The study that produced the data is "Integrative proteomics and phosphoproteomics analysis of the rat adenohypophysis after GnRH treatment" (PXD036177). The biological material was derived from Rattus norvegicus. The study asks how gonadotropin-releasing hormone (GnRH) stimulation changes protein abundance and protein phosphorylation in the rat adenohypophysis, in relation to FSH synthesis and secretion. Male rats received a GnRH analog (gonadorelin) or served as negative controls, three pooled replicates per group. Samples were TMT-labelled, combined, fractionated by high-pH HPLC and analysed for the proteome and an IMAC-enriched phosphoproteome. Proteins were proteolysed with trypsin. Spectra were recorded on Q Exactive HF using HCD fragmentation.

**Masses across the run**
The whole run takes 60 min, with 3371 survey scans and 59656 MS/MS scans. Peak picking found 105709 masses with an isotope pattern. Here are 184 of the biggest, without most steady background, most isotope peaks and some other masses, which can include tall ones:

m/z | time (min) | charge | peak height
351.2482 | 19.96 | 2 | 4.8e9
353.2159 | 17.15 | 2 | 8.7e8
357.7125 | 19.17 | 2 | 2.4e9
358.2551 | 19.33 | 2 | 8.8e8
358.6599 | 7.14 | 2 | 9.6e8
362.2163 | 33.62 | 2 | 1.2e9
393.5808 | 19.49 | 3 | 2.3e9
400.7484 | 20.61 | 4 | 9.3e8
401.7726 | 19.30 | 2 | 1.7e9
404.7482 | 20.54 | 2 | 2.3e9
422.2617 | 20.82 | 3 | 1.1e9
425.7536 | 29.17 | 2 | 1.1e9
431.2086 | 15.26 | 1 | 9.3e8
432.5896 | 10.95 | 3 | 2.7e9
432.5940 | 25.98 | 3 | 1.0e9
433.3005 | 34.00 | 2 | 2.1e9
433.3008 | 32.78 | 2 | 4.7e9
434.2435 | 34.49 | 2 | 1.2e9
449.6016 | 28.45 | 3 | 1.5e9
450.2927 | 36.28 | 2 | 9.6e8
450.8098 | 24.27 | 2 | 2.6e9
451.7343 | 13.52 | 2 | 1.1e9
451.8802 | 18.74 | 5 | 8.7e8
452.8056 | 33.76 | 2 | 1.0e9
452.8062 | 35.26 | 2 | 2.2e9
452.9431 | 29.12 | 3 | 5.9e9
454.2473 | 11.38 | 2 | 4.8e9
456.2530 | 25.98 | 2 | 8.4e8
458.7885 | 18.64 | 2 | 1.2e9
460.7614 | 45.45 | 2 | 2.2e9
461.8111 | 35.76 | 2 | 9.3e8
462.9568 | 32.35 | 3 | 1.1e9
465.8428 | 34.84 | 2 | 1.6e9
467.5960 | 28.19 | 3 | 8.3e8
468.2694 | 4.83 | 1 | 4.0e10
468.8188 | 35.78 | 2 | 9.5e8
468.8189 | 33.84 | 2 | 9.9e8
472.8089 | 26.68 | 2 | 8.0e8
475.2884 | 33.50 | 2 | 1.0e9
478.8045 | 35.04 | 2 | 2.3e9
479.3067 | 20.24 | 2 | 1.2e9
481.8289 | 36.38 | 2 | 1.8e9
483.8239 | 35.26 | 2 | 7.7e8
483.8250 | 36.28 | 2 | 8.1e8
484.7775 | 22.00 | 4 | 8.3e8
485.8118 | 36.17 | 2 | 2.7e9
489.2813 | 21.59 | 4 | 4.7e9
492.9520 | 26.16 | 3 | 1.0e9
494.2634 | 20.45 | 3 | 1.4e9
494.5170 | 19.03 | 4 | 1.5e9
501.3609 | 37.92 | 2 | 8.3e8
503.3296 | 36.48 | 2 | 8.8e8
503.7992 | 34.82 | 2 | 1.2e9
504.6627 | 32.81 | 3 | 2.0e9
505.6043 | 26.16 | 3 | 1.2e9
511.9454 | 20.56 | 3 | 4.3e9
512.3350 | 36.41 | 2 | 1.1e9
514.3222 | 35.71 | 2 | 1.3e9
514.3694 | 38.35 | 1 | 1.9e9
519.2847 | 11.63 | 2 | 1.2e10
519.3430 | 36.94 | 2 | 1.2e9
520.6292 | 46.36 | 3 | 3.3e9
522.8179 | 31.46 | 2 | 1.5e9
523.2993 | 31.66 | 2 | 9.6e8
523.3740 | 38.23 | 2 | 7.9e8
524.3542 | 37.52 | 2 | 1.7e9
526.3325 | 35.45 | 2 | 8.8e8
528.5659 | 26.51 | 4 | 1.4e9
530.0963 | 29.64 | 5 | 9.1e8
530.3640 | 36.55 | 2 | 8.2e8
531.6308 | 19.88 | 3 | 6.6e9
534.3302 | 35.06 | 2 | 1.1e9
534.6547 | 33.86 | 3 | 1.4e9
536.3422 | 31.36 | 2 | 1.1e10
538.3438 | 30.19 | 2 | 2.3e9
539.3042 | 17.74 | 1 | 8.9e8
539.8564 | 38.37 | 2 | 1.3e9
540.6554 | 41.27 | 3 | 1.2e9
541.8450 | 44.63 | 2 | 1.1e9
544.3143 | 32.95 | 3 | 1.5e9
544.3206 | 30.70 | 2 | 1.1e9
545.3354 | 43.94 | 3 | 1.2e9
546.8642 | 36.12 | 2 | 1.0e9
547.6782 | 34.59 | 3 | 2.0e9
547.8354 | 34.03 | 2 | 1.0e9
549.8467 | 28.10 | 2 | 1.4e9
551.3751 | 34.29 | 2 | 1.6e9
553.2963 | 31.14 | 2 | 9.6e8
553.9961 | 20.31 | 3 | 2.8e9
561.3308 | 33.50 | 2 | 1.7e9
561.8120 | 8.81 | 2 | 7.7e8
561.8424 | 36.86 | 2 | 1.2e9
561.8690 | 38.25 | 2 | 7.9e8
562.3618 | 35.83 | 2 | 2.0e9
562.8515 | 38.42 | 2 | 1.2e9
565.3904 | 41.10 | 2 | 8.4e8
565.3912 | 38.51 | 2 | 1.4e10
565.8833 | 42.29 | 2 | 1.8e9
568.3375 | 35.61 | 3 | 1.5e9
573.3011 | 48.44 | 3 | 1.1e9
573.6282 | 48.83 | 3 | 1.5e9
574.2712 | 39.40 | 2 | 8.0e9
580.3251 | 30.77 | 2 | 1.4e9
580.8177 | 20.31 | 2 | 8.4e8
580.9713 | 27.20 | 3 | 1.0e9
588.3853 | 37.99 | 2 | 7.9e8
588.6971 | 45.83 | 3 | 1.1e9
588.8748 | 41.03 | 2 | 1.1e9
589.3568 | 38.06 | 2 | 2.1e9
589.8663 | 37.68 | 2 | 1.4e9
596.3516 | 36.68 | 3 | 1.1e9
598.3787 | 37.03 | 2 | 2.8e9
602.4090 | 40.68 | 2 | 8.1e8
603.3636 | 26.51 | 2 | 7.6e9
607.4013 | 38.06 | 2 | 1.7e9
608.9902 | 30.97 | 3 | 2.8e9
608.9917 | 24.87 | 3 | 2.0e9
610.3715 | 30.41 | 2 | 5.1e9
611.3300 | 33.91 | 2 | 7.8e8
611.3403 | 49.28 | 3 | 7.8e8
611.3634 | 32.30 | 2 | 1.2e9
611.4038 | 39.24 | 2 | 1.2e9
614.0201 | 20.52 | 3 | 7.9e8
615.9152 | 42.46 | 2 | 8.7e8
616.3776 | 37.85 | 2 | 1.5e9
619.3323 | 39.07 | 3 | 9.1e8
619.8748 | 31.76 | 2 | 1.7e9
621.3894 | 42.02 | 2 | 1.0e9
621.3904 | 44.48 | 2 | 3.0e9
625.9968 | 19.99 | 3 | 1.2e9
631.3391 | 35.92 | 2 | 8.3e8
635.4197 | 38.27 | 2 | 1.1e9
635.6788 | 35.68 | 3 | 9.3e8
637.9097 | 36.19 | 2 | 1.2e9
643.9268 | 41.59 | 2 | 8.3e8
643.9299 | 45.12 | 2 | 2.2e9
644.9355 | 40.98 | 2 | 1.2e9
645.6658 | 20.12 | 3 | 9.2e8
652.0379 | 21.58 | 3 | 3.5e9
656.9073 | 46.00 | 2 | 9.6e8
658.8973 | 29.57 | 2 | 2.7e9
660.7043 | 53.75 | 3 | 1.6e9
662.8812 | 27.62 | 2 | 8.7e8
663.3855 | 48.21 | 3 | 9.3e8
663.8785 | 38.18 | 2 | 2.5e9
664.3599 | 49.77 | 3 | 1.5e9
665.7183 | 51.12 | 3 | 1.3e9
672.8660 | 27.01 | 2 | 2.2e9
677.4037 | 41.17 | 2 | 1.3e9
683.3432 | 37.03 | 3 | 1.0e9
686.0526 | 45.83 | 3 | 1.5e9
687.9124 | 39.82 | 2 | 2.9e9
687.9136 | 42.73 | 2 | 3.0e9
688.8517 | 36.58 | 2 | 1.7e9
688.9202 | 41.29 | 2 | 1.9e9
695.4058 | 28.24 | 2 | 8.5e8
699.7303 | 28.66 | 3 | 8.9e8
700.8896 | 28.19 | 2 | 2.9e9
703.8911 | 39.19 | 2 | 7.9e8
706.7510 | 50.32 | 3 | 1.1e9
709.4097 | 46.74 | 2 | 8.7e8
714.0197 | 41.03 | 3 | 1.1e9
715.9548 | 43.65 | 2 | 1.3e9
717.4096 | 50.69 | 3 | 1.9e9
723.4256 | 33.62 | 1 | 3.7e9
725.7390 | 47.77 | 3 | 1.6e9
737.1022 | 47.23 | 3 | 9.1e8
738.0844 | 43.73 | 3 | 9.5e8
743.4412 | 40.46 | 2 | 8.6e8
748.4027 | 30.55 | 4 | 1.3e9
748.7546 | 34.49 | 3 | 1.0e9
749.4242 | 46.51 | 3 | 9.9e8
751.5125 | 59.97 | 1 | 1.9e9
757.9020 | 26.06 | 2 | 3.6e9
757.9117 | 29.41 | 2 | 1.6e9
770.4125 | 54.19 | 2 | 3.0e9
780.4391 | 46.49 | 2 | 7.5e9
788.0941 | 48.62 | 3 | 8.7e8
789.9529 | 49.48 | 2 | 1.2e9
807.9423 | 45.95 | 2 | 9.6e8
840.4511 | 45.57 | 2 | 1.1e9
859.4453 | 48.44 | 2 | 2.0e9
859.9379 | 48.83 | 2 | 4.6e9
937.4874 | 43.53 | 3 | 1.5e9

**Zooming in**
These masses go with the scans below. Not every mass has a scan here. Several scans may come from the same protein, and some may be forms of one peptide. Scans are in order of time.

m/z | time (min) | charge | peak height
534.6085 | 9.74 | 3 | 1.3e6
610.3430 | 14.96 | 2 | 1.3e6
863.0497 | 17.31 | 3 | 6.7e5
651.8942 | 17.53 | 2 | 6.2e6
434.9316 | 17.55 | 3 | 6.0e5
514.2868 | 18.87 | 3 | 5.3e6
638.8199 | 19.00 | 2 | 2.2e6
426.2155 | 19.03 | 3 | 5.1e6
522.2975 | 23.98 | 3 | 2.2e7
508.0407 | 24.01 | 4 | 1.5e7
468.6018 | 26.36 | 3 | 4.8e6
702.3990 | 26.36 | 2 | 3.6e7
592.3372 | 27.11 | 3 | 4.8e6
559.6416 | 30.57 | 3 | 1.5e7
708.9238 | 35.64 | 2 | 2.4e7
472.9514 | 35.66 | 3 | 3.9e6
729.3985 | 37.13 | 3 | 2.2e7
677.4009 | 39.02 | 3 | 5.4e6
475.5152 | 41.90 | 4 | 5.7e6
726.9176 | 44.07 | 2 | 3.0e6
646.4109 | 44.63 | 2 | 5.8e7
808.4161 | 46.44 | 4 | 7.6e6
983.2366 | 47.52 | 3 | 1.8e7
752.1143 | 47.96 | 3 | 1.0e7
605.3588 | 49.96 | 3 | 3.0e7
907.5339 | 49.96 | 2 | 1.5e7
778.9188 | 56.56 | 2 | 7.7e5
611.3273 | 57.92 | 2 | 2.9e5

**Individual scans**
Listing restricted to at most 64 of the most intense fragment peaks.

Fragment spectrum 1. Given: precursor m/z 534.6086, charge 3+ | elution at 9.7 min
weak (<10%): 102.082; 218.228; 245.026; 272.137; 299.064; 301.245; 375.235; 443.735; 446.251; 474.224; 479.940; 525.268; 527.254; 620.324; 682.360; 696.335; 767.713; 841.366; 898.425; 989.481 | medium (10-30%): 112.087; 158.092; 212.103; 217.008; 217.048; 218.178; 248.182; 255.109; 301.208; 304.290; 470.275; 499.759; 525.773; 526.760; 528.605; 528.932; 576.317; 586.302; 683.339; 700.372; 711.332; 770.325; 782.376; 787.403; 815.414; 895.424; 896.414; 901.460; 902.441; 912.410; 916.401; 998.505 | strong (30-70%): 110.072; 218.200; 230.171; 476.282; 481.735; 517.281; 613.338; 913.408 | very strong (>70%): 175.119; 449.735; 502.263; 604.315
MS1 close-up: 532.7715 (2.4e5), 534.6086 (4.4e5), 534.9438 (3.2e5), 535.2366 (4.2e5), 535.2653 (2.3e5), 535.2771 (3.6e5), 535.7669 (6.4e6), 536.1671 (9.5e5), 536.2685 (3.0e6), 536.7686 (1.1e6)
Possible peptides:
1. [TMT6plex]-ESASPNSSHTLSR [99%]
From: Ribosomal RNA-processing protein 8 (Rrp8, Q5U4F0)
Assigned peaks: Imm-H 110.072 | Imm-R-17 112.087 | y(1)-17 158.092 | y(1) 175.119 | int PN 212.103 | tag ion 230.171 | y(3) 375.235 | b(2) 446.251 | y(4) 476.282 | y(9)^2 499.759 | b(3) 517.281 | precursor-18^3 528.605 | precursor-17^3 528.932 | a(4) 576.317 | b(4)-18 586.302 | b(4) 604.315 | y(5) 613.338 | y(6)-18 682.360 | y(6)-17 683.339 | y(6) 700.372 | y(7) 787.403 | b(6) 815.414 | y(8) 901.460 | b(7) 902.441 | b(8) 989.481 | y(9) 998.505

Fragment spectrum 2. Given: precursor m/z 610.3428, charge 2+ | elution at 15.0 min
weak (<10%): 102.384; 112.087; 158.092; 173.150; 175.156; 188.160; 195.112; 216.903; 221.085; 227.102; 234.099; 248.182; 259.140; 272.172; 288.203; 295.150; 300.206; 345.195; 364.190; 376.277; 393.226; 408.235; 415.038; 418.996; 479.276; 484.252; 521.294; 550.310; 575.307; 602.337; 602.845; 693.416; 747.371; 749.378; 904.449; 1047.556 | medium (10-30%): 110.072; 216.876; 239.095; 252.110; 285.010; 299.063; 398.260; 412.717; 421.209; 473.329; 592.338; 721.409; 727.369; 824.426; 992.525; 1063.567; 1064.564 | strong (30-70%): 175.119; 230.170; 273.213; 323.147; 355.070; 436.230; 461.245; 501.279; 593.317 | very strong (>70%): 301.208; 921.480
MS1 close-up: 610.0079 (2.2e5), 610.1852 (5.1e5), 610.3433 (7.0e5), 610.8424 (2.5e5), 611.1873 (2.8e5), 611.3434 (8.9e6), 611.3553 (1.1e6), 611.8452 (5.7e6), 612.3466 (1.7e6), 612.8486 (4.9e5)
Possible peptides: no peptide assigned

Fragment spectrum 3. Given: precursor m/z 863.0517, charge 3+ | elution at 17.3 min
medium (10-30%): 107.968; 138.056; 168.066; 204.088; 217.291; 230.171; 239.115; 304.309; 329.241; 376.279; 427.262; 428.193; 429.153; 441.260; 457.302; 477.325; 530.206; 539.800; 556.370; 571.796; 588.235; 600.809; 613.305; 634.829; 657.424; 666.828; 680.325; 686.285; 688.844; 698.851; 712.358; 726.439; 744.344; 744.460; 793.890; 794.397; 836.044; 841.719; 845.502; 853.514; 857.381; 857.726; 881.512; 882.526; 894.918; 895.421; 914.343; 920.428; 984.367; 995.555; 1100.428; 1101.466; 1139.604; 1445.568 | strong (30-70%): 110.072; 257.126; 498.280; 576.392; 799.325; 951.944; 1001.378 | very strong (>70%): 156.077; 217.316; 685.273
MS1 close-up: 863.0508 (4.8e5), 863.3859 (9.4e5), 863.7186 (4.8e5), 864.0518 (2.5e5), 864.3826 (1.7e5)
Possible peptides:
1. [TMT6plex]-VQVTSHNM[Oxidation]GC[Carbamidomethyl]QVSDNPC[Carbamidomethyl]GNTH [99%]
From: Beta-sarcoglycan (Sgcb, A0ABK0L580)
Assigned peaks: Imm-H 110.072 | y(1) 156.077 | tag ion 230.171 | y(2)-18 239.115 | y(2) 257.126 | b(1) 329.241 | y(4) 428.193 | b(6)^2 441.260 | b(2) 457.302 | b(7)^2 498.280 | int PC[Carbamidomethyl]GNT 530.206 | b(3) 556.370 | b(8)^2 571.796 | y(5) 588.235 | b(4) 657.424 | b(10)^2 680.325 | y(6) 685.273 | b(5)-18 726.439 | b(11)^2 744.344 | b(5) 744.460 | b(12)^2 793.890 | b(12)^2+i 794.397 | y(7) 799.325 | precursor-64^3 841.719 | a(6) 853.514 | precursor-17^3 857.381 | b(6) 881.512 | b(14)^2 894.918 | b(14)^2+i 895.421 | y(8) 914.343 | b(15)^2 951.944 | y(9)-17 984.367 | b(7) 995.555 | y(9) 1001.378 | y(13) 1445.568

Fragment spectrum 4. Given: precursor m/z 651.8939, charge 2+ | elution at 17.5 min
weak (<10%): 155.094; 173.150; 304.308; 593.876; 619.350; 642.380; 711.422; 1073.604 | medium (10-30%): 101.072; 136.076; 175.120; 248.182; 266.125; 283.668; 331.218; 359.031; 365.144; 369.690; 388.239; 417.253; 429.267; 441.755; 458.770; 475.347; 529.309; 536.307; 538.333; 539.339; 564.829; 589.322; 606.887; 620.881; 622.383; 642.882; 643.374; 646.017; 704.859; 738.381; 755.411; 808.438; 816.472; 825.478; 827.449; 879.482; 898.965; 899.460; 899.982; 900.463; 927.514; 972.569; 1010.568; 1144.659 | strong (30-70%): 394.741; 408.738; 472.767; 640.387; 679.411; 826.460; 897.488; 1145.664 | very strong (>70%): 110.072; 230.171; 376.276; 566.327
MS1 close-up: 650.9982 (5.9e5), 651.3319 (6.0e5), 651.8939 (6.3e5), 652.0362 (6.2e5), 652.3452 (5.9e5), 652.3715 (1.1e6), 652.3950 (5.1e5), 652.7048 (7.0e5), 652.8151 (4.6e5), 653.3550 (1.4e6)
Possible peptides:
1. [TMT6plex]-TGPSGAQVK[TMT6plex] [90%]
From: Treacher Collins Franceschetti syndrome 1, homolog (Predicted), isoform CRA_a (Tcof1_predicted, A6IXE0)
Assigned peaks: Imm-Q 101.072 | tag ion 230.171 | b(1) 331.218 | y(1) 376.276 | b(2) 388.239 | y(2) 475.347 | precursor-18^2 642.882 | precursor-17^2 643.374 | b(8) 927.514 | y(8) 972.569
Likely co-fragmented peptide: [TMT6plex]-AQHLHQLAADTYK[TMT6plex] (3+), giving b(2) 429.267 | y(2) 539.339 | b(3) 566.327 | y(3) 640.387 | b(4) 679.411 | y(4) 755.411 | b(5) 816.472 | y(6) 897.488 | y(7) 1010.568

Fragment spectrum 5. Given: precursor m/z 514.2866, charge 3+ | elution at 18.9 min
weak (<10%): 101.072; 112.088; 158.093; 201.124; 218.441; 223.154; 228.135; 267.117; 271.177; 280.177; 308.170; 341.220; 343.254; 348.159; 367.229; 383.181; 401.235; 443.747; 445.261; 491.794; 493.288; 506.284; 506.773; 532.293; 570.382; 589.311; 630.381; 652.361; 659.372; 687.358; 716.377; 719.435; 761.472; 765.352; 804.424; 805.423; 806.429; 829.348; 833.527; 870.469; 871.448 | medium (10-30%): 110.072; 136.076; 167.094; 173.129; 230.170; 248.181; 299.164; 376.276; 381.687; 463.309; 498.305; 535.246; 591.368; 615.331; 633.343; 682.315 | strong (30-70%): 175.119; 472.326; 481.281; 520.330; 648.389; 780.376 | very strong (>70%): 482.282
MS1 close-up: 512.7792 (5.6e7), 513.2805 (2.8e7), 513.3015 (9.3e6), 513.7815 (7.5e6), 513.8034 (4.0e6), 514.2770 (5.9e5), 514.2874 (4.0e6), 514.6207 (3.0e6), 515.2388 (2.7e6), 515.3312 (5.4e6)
Possible peptides:
1. [TMT6plex]-NTSTM[Oxidation]IGAGSK[TMT6plex] [99%]
From: Serine/threonine-protein kinase PAK 1 (Pak1, P35465)
Assigned peaks: y(2)-18^2 223.154 | tag ion 230.170 | y(1) 376.276 | b(2) 445.261 | y(2) 463.309 | y(3) 520.330 | b(3) 532.293 | y(4) 591.368 | b(4)-18 615.331 | y(5)-18 630.381 | b(4) 633.343 | y(5) 648.389 | b(5)-64 716.377 | y(6) 761.472 | b(5) 780.376

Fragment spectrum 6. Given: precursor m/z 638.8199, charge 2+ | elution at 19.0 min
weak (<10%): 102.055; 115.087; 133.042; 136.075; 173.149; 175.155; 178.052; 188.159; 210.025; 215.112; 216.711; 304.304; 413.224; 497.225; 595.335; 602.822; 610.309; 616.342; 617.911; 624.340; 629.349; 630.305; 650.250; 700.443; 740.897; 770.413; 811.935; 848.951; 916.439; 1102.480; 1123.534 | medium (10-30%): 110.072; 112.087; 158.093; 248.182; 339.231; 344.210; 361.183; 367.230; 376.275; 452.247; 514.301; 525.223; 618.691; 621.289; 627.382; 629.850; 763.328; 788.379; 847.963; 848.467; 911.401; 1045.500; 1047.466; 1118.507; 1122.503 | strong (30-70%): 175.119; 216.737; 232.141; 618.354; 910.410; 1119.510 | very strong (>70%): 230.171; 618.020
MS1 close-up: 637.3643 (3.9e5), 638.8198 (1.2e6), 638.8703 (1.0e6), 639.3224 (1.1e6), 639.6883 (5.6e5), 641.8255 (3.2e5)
Possible peptides:
1. [TMT6plex]-HFLC[Carbamidomethyl]EEGR [99%]
From: RING-type E3 ubiquitin transferase (Zfp598, D3ZR64)
Assigned peaks: Imm-E 102.055 | Imm-H 110.072 | Imm-R-17 112.087 | Imm-C(cam) 133.042 | y(1)-17 158.093 | y(1) 175.119 | y(2)-17 215.112 | tag ion 230.171 | y(2) 232.141 | a(1) 339.231 | y(3) 361.183 | b(1) 367.230 | b(2) 514.301 | b(3) 627.382 | precursor-17^2 630.305 | y(7) 910.410 | b(6) 1045.500

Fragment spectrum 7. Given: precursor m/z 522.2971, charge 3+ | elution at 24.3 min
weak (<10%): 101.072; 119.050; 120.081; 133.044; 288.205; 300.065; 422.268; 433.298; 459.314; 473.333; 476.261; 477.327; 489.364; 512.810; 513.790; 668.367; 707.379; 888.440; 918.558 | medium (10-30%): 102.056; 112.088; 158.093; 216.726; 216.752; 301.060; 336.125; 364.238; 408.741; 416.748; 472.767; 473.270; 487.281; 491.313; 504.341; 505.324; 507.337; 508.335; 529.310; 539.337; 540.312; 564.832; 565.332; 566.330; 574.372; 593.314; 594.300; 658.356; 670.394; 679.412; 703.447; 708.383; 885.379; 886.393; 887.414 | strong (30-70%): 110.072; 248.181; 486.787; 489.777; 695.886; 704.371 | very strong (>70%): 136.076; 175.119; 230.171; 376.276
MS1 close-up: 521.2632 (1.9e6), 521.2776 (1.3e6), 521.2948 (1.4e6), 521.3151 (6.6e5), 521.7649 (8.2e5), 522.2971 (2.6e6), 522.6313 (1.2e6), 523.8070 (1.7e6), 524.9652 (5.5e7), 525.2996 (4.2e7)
Possible peptides:
1. [TMT6plex]-FTDEK[TMT6plex]PVDR [98%]
From: Intracellular hyaluronan-binding protein 4 (Habp4, A1L1K8)
Assigned peaks: Imm-E 102.056 | Imm-R-17 112.088 | Imm-F 120.081 | y(1)-17 158.093 | y(1) 175.119 | tag ion 230.171 | y(5)^2 422.268 | y(6)^2 486.787 | b(5)^2 540.312 | b(3) 593.314 | b(8)^2 695.886

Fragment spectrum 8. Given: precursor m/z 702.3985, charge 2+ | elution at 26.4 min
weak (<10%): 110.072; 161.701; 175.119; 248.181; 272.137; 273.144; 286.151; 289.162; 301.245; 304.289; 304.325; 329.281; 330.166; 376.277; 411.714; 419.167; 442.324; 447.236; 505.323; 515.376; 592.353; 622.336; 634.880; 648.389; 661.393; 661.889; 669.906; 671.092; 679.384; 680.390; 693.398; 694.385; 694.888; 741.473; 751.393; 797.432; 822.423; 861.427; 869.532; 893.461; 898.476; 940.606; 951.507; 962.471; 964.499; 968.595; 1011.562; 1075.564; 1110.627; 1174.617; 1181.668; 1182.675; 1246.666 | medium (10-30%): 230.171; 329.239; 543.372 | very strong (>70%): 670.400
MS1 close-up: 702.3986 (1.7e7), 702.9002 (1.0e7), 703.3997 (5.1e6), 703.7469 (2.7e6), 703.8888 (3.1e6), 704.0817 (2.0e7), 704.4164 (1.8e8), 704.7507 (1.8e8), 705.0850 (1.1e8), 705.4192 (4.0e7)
Possible peptides:
1. [TMT6plex]-VLTPTQVM[Oxidation]NR [99%]
From: Phosphatidylethanolamine-binding protein 1 (Pebp1, P31044)
Assigned peaks: y(1) 175.119 | tag ion 230.171 | y(2)-17 272.137 | y(2) 289.162 | a(1) 301.245 | b(1) 329.239 | b(2) 442.324 | a(3) 515.376 | b(3) 543.372 | precursor-64^2 670.400 | precursor-18^2 693.398 | b(5) 741.473 | y(7)-64 797.432 | y(7) 861.427 | b(6) 869.532 | y(8)-64 898.476 | a(7) 940.606 | y(8) 962.471 | b(7) 968.595 | y(9)-64 1011.562 | y(9) 1075.564

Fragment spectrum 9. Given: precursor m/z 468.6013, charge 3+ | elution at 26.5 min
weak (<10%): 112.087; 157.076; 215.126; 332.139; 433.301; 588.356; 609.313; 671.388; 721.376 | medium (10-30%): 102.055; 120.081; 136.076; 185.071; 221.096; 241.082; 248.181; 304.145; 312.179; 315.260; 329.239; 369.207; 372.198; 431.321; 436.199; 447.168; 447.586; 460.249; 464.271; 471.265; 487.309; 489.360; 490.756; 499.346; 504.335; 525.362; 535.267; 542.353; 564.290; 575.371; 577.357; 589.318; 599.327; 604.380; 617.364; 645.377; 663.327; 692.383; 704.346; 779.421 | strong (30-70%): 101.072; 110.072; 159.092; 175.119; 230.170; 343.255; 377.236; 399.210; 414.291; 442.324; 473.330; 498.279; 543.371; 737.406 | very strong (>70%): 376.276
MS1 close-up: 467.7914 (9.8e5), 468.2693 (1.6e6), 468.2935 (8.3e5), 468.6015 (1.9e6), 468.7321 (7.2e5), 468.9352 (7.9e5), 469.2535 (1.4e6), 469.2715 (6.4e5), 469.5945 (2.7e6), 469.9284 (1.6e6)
Same neutral mass as scan 8, in a different charge state and at about the same time. Recurring here: that scan's b(1), b(2), b(3) and y(1).
Possible peptides:
1. [TMT6plex]-VLTPTQVM[Oxidation]NR [90%]
From: Phosphatidylethanolamine-binding protein 1 (Pebp1, P31044)
Assigned peaks: Imm-Q 101.072 | Imm-R-17 112.087 | y(1) 175.119 | tag ion 230.170 | b(1) 329.239 | y(3)-64 372.198 | y(3) 436.199 | b(2) 442.324 | y(4)-64 471.265 | b(3)-18 525.362 | y(4) 535.267 | b(3) 543.371 | y(5)-64 599.327 | y(5) 663.327

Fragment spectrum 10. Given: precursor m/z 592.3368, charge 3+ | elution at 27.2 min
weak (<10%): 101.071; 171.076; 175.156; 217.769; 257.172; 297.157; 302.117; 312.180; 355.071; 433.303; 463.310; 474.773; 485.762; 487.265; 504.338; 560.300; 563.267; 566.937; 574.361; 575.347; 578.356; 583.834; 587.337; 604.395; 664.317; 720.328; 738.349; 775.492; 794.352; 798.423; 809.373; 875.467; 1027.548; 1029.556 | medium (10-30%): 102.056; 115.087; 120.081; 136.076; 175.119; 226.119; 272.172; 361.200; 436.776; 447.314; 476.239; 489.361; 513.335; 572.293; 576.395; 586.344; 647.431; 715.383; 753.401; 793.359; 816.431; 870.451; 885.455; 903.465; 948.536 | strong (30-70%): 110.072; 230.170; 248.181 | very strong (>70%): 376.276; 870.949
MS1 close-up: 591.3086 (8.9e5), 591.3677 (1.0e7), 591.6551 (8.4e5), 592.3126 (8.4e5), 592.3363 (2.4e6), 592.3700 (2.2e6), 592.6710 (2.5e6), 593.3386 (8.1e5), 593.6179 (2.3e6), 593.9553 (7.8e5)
Possible peptides:
1. [TMT6plex]-EQVETSPQASLK[TMT6plex] [99%]
From: Histone-lysine N-methyltransferase NSD3 (Nsd3, D3ZK47)
Assigned peaks: Imm-Q 101.071 | Imm-E 102.056 | tag ion 230.170 | int PQA 297.157 | y(1) 376.276 | y(6)^2 436.776 | y(2) 489.361 | y(3) 576.395 | b(3) 586.344 | y(4) 647.431 | b(4) 715.383 | y(5) 775.492 | b(5)-18 798.423 | b(5) 816.431 | a(6) 875.467 | b(6)-18 885.455 | b(6) 903.465

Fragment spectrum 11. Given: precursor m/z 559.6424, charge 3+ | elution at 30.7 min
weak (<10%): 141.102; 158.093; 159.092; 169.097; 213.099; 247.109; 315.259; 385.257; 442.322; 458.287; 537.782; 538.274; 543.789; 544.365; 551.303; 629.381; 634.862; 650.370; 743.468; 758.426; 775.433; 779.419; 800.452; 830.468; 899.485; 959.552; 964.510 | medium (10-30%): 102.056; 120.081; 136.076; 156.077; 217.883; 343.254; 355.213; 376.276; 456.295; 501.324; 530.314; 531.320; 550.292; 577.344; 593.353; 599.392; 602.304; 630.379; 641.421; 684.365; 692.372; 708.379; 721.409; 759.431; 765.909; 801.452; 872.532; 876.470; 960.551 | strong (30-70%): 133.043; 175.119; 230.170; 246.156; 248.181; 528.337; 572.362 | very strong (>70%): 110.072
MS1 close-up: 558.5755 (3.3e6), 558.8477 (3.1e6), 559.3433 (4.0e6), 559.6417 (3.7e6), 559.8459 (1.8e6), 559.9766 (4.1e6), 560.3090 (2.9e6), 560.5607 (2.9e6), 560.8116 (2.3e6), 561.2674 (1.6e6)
Possible peptides:
1. [TMT6plex]-NLALC[Carbamidomethyl]PAN[Deamidated]HAPLR [98%]
From: Catenin beta-1 (Ctnnb1, Q9WU82)
Assigned peaks: Imm-H 110.072 | Imm-C(cam) 133.043 | y(1)-17 158.093 | y(1) 175.119 | tag ion 230.170 | y(3) 385.257 | y(4) 456.295 | b(3) 528.337 | y(5) 593.353 | b(4) 641.421 | y(6) 708.379 | y(7) 779.419 | b(5) 801.452 | y(8) 876.470

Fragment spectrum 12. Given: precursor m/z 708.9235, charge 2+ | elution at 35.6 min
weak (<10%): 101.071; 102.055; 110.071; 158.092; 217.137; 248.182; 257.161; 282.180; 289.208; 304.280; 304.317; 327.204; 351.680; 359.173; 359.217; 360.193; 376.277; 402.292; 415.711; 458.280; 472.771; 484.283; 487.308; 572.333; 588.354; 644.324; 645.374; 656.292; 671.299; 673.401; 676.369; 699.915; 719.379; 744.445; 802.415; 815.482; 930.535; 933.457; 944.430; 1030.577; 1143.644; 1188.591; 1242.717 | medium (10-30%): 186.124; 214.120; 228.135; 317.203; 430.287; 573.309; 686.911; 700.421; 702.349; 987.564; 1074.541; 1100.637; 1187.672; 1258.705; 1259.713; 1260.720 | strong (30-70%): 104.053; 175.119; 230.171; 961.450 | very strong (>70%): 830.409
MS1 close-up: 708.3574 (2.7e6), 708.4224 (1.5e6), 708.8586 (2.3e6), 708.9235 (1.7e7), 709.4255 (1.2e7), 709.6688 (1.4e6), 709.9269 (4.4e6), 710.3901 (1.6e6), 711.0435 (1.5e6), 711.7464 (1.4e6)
Possible peptides:
1. [TMT6plex]-SLGTGVATNLVR [99%]
From: Lysophosphatidylserine lipase ABHD12 (Abhd12, Q6AYT7)
Assigned peaks: y(1)-17 158.092 | y(1) 175.119 | int GVA 228.135 | tag ion 230.171 | y(2)-17 257.161 | a(1) 289.208 | b(1) 317.203 | int NLV 327.204 | a(2) 402.292 | b(2) 430.287 | y(4)-17 484.283 | b(3) 487.308 | b(4) 588.354 | b(5) 645.374 | y(6) 673.401 | precursor-18^2 699.915 | precursor-17^2 700.421 | b(6) 744.445 | b(7) 815.482 | y(9) 930.535 | y(10) 987.564 | b(9) 1030.577 | y(11) 1100.637 | b(10) 1143.644 | b(11) 1242.717

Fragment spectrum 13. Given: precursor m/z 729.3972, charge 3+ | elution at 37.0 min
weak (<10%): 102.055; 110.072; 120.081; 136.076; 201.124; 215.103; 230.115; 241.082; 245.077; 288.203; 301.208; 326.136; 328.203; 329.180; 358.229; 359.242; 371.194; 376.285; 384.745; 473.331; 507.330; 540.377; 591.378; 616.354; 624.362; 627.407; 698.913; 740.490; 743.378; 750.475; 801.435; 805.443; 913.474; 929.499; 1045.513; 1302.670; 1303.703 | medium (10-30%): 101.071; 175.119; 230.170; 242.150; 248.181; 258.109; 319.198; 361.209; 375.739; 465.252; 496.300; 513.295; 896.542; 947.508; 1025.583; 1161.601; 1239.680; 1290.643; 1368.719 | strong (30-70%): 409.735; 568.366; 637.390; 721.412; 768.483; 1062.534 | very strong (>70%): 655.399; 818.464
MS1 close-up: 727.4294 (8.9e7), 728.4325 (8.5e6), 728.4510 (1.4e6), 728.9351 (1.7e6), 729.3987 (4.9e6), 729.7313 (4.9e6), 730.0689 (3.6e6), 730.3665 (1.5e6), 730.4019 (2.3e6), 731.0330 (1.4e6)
Possible peptides:
1. [TMT6plex]-AGPLSLQEVDEPPQHALR [99%]
From: Phosphatidylethanolamine-binding protein 1 (Pebp1, P31044)
Assigned peaks: Imm-Q 101.071 | Imm-E 102.055 | Imm-H 110.072 | y(1) 175.119 | int LS 201.124 | int VD 215.103 | int QE-28 230.115 | tag ion 230.170 | int LQ 242.150 | int DE 245.077 | int QE 258.109 | y(2) 288.203 | b(1) 301.208 | int SLQ 329.180 | b(2) 358.229 | y(3) 359.242 | y(6)^2 361.209 | int LQE 371.194 | y(7)^2 409.735 | y(8)-18^2 465.252 | y(4) 496.300 | b(4) 568.366 | y(5) 624.362 | a(5) 627.407 | b(5)-18 637.390 | b(5) 655.399 | y(6) 721.412 | a(6) 740.490 | b(6)-18 750.475 | b(6) 768.483 | y(7)-17 801.435 | y(7) 818.464 | b(7) 896.542 | y(8)-18 929.499 | y(8) 947.508 | b(8) 1025.583 | y(9)-17 1045.513 | y(9) 1062.534 | y(10) 1161.601 | b(10) 1239.680 | y(11) 1290.643 | b(11) 1368.719

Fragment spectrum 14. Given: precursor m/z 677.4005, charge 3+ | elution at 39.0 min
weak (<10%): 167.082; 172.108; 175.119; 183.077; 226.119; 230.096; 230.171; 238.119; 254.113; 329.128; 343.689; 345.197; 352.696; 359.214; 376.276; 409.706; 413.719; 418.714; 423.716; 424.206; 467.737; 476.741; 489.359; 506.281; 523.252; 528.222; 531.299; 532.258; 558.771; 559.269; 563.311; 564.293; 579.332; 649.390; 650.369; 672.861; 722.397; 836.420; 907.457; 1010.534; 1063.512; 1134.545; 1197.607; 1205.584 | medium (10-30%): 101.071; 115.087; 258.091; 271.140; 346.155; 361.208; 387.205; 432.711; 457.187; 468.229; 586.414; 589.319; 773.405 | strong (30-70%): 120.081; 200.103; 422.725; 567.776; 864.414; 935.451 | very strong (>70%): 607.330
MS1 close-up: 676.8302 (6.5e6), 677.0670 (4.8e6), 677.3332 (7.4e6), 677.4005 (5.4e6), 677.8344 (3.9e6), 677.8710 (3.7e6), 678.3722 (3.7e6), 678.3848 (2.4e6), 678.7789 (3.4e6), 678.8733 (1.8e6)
Possible peptides: no peptide assigned

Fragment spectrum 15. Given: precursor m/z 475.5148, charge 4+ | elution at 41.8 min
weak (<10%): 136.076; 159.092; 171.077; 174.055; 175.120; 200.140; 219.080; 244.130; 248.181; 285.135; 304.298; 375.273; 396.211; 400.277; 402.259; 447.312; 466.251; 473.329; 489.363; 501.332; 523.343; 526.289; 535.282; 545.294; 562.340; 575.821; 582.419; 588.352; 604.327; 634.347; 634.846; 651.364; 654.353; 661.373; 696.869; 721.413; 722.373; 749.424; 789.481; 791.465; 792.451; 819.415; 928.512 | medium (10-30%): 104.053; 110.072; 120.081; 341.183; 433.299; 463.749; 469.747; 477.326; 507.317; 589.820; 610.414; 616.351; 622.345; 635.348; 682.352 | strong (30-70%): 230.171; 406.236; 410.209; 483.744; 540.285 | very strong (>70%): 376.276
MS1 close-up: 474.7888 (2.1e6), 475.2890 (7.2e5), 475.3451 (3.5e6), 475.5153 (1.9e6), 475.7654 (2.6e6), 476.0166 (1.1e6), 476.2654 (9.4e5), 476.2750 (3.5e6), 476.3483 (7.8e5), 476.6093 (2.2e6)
Possible peptides:
1. [TMT6plex]-EWHHFLVVN[Deamidated]MK[TMT6plex] [99%]
From: Phosphatidylethanolamine-binding protein 1 (Pebp1, P31044)
Assigned peaks: Imm-M 104.053 | Imm-H 110.072 | Imm-F 120.081 | Imm-W 159.092 | tag ion 230.171 | int HF 285.135 | y(1) 376.276 | b(4)^2 410.209 | b(5)^2 483.744 | y(2) 507.317 | int HHFL 535.282 | b(6)^2 540.285 | b(2) 545.294 | b(7)^2 589.820 | y(3) 622.345 | a(3) 654.353 | b(3) 682.352 | b(9)^2 696.869 | y(4) 721.413 | b(4) 819.415

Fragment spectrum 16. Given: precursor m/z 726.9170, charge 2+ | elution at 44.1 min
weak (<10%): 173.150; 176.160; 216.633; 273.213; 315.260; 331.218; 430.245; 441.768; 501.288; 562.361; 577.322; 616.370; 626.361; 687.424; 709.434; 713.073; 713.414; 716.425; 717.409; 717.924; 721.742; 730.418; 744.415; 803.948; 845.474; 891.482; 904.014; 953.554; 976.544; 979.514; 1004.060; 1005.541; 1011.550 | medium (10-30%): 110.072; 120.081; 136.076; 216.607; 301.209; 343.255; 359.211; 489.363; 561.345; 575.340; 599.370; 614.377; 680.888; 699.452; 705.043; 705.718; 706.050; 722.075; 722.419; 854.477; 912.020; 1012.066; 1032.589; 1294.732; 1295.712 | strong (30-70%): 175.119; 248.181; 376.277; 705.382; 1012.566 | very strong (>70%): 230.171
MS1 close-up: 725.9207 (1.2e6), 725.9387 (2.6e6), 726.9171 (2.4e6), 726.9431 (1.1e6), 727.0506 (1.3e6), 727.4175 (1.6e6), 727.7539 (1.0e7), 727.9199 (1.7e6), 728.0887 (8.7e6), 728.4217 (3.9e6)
Possible peptides:
1. [TMT6plex]-ASVEQFWK[TMT6plex] [55%]
2. other [45%]
From: Eukaryotic translation initiation factor 4E type 2 (Eif4e2, A0A0U1RRU1), if the peptide is right
Assigned peaks: Imm-F 120.081 | tag ion 230.171 | a(1) 273.213 | b(1) 301.209 | y(1) 376.277 | y(2) 562.361 | y(3) 709.434 | precursor-18^2 717.924 | b(5) 744.415 | b(6) 891.482

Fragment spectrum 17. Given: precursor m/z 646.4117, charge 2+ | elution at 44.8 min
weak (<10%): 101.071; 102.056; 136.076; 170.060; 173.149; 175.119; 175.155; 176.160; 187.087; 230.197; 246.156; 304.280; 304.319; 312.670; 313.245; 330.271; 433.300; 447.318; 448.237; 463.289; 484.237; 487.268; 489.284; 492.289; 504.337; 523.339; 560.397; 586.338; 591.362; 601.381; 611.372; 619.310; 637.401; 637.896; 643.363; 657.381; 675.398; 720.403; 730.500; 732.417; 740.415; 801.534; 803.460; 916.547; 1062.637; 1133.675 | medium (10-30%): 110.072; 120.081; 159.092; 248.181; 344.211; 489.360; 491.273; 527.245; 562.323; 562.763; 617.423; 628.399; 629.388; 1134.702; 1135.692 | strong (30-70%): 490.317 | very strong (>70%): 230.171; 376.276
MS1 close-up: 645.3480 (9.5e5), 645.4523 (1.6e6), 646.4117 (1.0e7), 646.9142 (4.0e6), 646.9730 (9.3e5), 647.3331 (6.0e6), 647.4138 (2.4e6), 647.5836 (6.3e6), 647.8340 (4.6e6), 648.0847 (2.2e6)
Possible peptides:
1. [TMT6plex]-NFALGALK[TMT6plex] [99%]
From: unspecific monooxygenase (Cyp2t1, E9PSZ7)
Assigned peaks: Imm-F 120.081 | tag ion 230.171 | b(1) 344.211 | y(1) 376.276 | a(2) 463.289 | y(2) 489.360 | b(2) 491.273 | y(3) 560.397 | b(3) 562.323 | y(4) 617.423 | precursor-18^2 637.401 | precursor-17^2 637.896 | b(4)-18 657.381 | b(4) 675.398 | y(5) 730.500 | b(5) 732.417 | y(6) 801.534 | b(6) 803.460 | b(7) 916.547

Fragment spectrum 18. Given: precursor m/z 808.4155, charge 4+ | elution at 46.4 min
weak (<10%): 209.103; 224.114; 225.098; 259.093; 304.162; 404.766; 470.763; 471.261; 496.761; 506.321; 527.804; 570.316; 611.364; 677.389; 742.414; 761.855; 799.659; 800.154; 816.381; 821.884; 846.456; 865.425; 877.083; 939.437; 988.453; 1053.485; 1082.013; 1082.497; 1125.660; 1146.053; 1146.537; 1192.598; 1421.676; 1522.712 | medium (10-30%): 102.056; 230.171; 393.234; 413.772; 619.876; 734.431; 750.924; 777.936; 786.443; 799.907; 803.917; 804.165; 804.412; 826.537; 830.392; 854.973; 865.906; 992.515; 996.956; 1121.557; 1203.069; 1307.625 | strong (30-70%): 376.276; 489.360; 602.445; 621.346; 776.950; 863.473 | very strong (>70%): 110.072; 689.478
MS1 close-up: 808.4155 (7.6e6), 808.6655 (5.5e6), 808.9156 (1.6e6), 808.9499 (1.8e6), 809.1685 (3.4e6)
Possible peptides:
1. [TMT6plex]-YLDLEEEADNTHAFDLGQNHSIIK[TMT6plex] [99%]
From: BAG family molecular chaperone regulator 5 (Bag5, Q5QJC9)
Assigned peaks: Imm-E 102.056 | Imm-H 110.072 | int HA 209.103 | int HS 225.098 | tag ion 230.171 | int EE 259.093 | y(1) 376.276 | b(1) 393.234 | y(5)-18^2 404.766 | y(5)^2 413.772 | y(2) 489.360 | b(2) 506.321 | y(13)^3 570.316 | y(3) 602.445 | y(9)-17^2 611.364 | y(9)^2 619.876 | b(3) 621.346 | y(10)^2 677.389 | y(4) 689.478 | b(4) 734.431 | y(11)-17^2 742.414 | y(11)^2 750.924 | y(12)-17^2 777.936 | y(12)^2 786.443 | precursor-18^4 803.917 | precursor-17^4 804.165 | precursor-17^4+i 804.412 | b(12)-17^2 821.884 | y(5) 826.537 | b(12)^2 830.392 | y(13)-17^2 846.456 | y(13)^2 854.973 | b(5) 863.473 | b(13)^2 865.906 | b(14)^2 939.437 | b(15)-17^2 988.453 | b(6) 992.515 | b(15)^2 996.956 | b(17)^2 1082.013 | b(7) 1121.557 | y(8) 1125.660 | b(8) 1192.598 | b(19)^2 1203.069 | b(9) 1307.625 | b(10) 1421.676 | b(11) 1522.712

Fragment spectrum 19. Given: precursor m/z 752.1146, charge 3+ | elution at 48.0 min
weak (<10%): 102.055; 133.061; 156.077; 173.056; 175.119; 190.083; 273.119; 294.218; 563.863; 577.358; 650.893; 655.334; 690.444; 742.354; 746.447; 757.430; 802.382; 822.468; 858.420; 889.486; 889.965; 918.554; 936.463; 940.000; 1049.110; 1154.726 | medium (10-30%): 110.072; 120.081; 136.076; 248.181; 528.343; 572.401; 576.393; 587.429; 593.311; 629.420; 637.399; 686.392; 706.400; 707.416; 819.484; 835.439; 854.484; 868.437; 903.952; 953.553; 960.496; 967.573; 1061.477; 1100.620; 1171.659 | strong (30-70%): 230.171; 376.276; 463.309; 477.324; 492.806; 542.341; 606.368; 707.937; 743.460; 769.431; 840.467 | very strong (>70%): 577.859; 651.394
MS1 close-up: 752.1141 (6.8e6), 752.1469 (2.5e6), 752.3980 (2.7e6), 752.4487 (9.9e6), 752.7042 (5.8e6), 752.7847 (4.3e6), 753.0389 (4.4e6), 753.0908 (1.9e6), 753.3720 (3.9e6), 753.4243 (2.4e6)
Possible peptides:
1. [TMT6plex]-K[TMT6plex]PWNVAFLAYETK[TMT6plex] [99%]
From: Complement component C9 (C9, Q62930)
Assigned peaks: Imm-E 102.055 | Imm-F 120.081 | Imm-Y 136.076 | tag ion 230.171 | b(1)^2 294.218 | y(1) 376.276 | y(2) 477.324 | b(4)^2 492.806 | b(5)^2 542.341 | b(6)^2 577.859 | b(1) 587.429 | y(3) 606.368 | b(7)^2 651.394 | b(8)^2 707.937 | b(9)^2 743.460 | y(4) 769.431 | y(5) 840.467 | y(6) 953.553 | b(4)-17 967.573 | y(7) 1100.620 | y(8) 1171.659

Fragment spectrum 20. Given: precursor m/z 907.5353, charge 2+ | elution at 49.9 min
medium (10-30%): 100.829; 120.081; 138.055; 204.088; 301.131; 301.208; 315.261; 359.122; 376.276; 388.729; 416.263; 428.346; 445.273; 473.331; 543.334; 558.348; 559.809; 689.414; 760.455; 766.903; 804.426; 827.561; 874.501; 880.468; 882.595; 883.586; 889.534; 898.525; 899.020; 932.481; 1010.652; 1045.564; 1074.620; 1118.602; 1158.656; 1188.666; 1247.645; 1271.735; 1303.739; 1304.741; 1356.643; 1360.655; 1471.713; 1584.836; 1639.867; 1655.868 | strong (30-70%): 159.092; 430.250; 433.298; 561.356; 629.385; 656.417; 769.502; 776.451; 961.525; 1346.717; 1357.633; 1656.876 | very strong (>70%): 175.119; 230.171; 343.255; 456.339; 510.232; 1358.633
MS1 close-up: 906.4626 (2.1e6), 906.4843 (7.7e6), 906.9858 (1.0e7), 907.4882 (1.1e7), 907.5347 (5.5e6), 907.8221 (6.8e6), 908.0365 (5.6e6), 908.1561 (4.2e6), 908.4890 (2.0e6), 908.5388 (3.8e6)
Possible peptides:
1. [TMT6plex]-AELLLLQSTAEQLR [99%]
From: Neuronal pentraxin receptor (Nptxr, O35764)
Assigned peaks: y(1) 175.119 | tag ion 230.171 | b(1) 301.208 | y(3) 416.263 | b(2) 430.250 | b(3) 543.334 | b(4) 656.417 | b(5) 769.502 | y(7) 804.426 | b(6) 882.595 | precursor-18^2 898.525 | precursor-17^2 899.020 | y(8) 932.481 | b(7) 1010.652 | y(9) 1045.564 | y(10) 1158.656 | y(11) 1271.735
Likely co-fragmented peptide: [TMT6plex]-GATVAFLNDEVWNLSNAQQGK[TMT6plex] (3+), giving y(1) 376.276 | y(2) 433.298 | b(4) 558.348 | y(3) 561.356 | b(5) 629.385 | y(4) 689.414 | y(5) 760.455 | b(6) 776.451 | y(6) 874.501 | b(7) 889.534 | y(7) 961.525 | y(8) 1074.620 | b(9) 1118.602 | b(10) 1247.645 | b(11) 1346.717

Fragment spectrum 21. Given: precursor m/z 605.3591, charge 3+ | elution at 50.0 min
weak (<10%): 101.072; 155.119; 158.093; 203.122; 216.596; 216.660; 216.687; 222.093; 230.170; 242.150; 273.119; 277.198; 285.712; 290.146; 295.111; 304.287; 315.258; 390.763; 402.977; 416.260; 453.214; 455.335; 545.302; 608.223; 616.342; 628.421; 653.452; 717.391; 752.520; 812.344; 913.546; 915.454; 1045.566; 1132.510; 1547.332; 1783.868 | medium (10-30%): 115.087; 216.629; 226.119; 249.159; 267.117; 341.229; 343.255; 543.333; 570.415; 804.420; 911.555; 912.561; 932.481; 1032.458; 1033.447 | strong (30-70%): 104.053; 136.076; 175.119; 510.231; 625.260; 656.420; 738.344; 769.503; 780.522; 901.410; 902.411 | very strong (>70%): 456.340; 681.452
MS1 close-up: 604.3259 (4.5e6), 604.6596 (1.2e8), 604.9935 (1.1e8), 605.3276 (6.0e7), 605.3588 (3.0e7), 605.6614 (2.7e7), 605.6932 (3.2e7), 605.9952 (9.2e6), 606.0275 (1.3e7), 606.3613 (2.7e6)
Same neutral mass as scan 20, at another charge and at about the same time. Shared peaks include scan 20's b(3), b(4), b(5), y(1), y(3), y(7), y(8) and y(9).
Possible peptides:
1. [TMT6plex]-AELLLLQSTAEQLR [99%]
From: Neuronal pentraxin receptor (Nptxr, O35764)
Assigned peaks: Imm-Q 101.072 | y(1)-17 158.093 | y(1) 175.119 | tag ion 230.170 | y(3) 416.260 | b(3) 543.333 | y(4) 545.302 | y(5) 616.342 | a(4) 628.421 | b(4) 656.420 | y(6) 717.391 | b(5) 769.503 | y(7) 804.420 | y(8)-17 915.454 | y(8) 932.481 | y(9) 1045.566
Likely co-fragmented peptide: [TMT6plex]-LLPQVMYLDGYDR (3+), giving y(2) 290.146 | y(3) 453.214 | b(2) 456.340 | y(4) 510.231 | y(5) 625.260 | b(4) 681.452 | y(6) 738.344 | b(5) 780.522 | y(7) 901.410 | b(6) 911.555

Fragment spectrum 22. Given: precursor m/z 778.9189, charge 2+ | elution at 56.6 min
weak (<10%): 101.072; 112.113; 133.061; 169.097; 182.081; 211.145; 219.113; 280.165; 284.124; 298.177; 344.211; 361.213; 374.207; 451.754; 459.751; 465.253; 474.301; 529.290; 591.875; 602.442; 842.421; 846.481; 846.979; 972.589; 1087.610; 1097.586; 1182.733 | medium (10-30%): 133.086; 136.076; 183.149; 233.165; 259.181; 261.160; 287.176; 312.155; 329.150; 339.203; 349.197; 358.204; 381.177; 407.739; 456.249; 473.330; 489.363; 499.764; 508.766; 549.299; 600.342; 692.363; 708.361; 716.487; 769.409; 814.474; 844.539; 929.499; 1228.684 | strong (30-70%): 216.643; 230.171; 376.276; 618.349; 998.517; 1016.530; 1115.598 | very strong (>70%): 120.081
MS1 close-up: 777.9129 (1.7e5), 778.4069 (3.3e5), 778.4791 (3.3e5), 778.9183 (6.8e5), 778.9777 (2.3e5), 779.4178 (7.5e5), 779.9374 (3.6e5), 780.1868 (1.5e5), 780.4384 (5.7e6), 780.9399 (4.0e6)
Possible peptides:
1. [TMT6plex]-MLGSPVDSVLFY [99%]
From: Catenin beta-1 (Ctnnb1, Q9WU82)
Assigned peaks: Imm-F 120.081 | Imm-Y 136.076 | y(1) 182.081 | tag ion 230.171 | int PVD 312.155 | y(2) 329.150 | b(1) 361.213 | b(4)-18 600.342 | b(4) 618.349 | b(6) 814.474 | b(7) 929.499 | b(8)-18 998.517 | b(8) 1016.530 | a(9) 1087.610 | b(9)-18 1097.586 | b(9) 1115.598 | b(10) 1228.684

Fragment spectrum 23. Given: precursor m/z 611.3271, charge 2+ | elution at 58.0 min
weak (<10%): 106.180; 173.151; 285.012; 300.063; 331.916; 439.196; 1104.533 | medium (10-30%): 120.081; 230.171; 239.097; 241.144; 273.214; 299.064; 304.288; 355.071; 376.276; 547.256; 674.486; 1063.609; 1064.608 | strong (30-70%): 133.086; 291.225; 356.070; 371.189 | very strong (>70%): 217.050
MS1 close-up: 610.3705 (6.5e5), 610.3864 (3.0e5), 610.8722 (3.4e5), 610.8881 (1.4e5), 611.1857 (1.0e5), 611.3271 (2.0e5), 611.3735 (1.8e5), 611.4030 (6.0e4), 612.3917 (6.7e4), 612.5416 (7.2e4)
Possible peptides: unknown

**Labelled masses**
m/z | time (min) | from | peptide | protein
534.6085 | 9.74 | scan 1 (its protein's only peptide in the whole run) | [TMT6plex]-ESASPNSSHTLSR | Rrp8 (rests on one peptide)
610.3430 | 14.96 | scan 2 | unknown | -
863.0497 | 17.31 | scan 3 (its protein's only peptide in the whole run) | [TMT6plex]-VQVTSHNM[Oxidation]GC[Carbamidomethyl]QVSDNPC[Carbamidomethyl]GNTH | Sgcb (rests on one peptide)
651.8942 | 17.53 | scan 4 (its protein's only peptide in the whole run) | [TMT6plex]-TGPSGAQVK[TMT6plex] | Treacher Collins Franceschetti syndrome 1, homolog (Predicted), isoform CRA_a (A6IXE0) (rests on one peptide)
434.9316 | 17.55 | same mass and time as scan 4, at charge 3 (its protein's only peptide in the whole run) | [TMT6plex]-TGPSGAQVK[TMT6plex] | Treacher Collins Franceschetti syndrome 1, homolog (Predicted), isoform CRA_a (A6IXE0) (rests on one peptide)
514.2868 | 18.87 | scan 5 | [TMT6plex]-NTSTM[Oxidation]IGAGSK[TMT6plex] | Pak1
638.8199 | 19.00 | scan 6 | [TMT6plex]-HFLC[Carbamidomethyl]EEGR | Zfp598
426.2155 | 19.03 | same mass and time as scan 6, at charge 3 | [TMT6plex]-HFLC[Carbamidomethyl]EEGR | Zfp598
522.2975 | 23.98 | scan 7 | [TMT6plex]-FTDEK[TMT6plex]PVDR | Habp4
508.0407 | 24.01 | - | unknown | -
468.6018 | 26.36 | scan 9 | [TMT6plex]-VLTPTQVM[Oxidation]NR | Pebp1
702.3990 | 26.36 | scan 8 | [TMT6plex]-VLTPTQVM[Oxidation]NR | Pebp1
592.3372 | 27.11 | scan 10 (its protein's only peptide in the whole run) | [TMT6plex]-EQVETSPQASLK[TMT6plex] | Nsd3 (rests on one peptide)
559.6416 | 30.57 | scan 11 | [TMT6plex]-NLALC[Carbamidomethyl]PAN[Deamidated]HAPLR | Ctnnb1
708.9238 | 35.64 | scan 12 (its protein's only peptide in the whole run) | [TMT6plex]-SLGTGVATNLVR | Abhd12 (rests on one peptide)
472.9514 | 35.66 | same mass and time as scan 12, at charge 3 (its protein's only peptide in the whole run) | [TMT6plex]-SLGTGVATNLVR | Abhd12 (rests on one peptide)
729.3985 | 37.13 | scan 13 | [TMT6plex]-AGPLSLQEVDEPPQHALR | Pebp1
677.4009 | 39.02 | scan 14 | unknown | -
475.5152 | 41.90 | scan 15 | [TMT6plex]-EWHHFLVVN[Deamidated]MK[TMT6plex] | Pebp1
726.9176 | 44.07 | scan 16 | [TMT6plex]-ASVEQFWK[TMT6plex] (uncertain) | Eif4e2, if the peptide is right
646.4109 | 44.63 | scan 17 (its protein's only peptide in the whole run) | [TMT6plex]-NFALGALK[TMT6plex] | Cyp2t1 (rests on one peptide)
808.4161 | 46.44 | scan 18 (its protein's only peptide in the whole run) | [TMT6plex]-YLDLEEEADNTHAFDLGQNHSIIK[TMT6plex] | Bag5 (rests on one peptide)
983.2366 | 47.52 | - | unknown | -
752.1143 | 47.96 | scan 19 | [TMT6plex]-K[TMT6plex]PWNVAFLAYETK[TMT6plex] | C9
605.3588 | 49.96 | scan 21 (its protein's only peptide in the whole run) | [TMT6plex]-AELLLLQSTAEQLR | Nptxr (rests on one peptide)
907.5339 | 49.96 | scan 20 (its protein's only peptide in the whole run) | [TMT6plex]-AELLLLQSTAEQLR | Nptxr (rests on one peptide)
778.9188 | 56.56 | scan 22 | [TMT6plex]-MLGSPVDSVLFY | Ctnnb1
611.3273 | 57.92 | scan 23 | unknown | -

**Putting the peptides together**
- Scans 8, 9, 13 and 15: 3 peptides of Phosphatidylethanolamine-binding protein 1 (Pebp1, P31044). These scans cover residues 9-26, 40-49 and 83-93 of its 187 residues.
- Scans 11 and 22: 2 peptides of Catenin beta-1 (Ctnnb1, Q9WU82). These scans cover residues 243-254 and 516-528 of its 781 residues.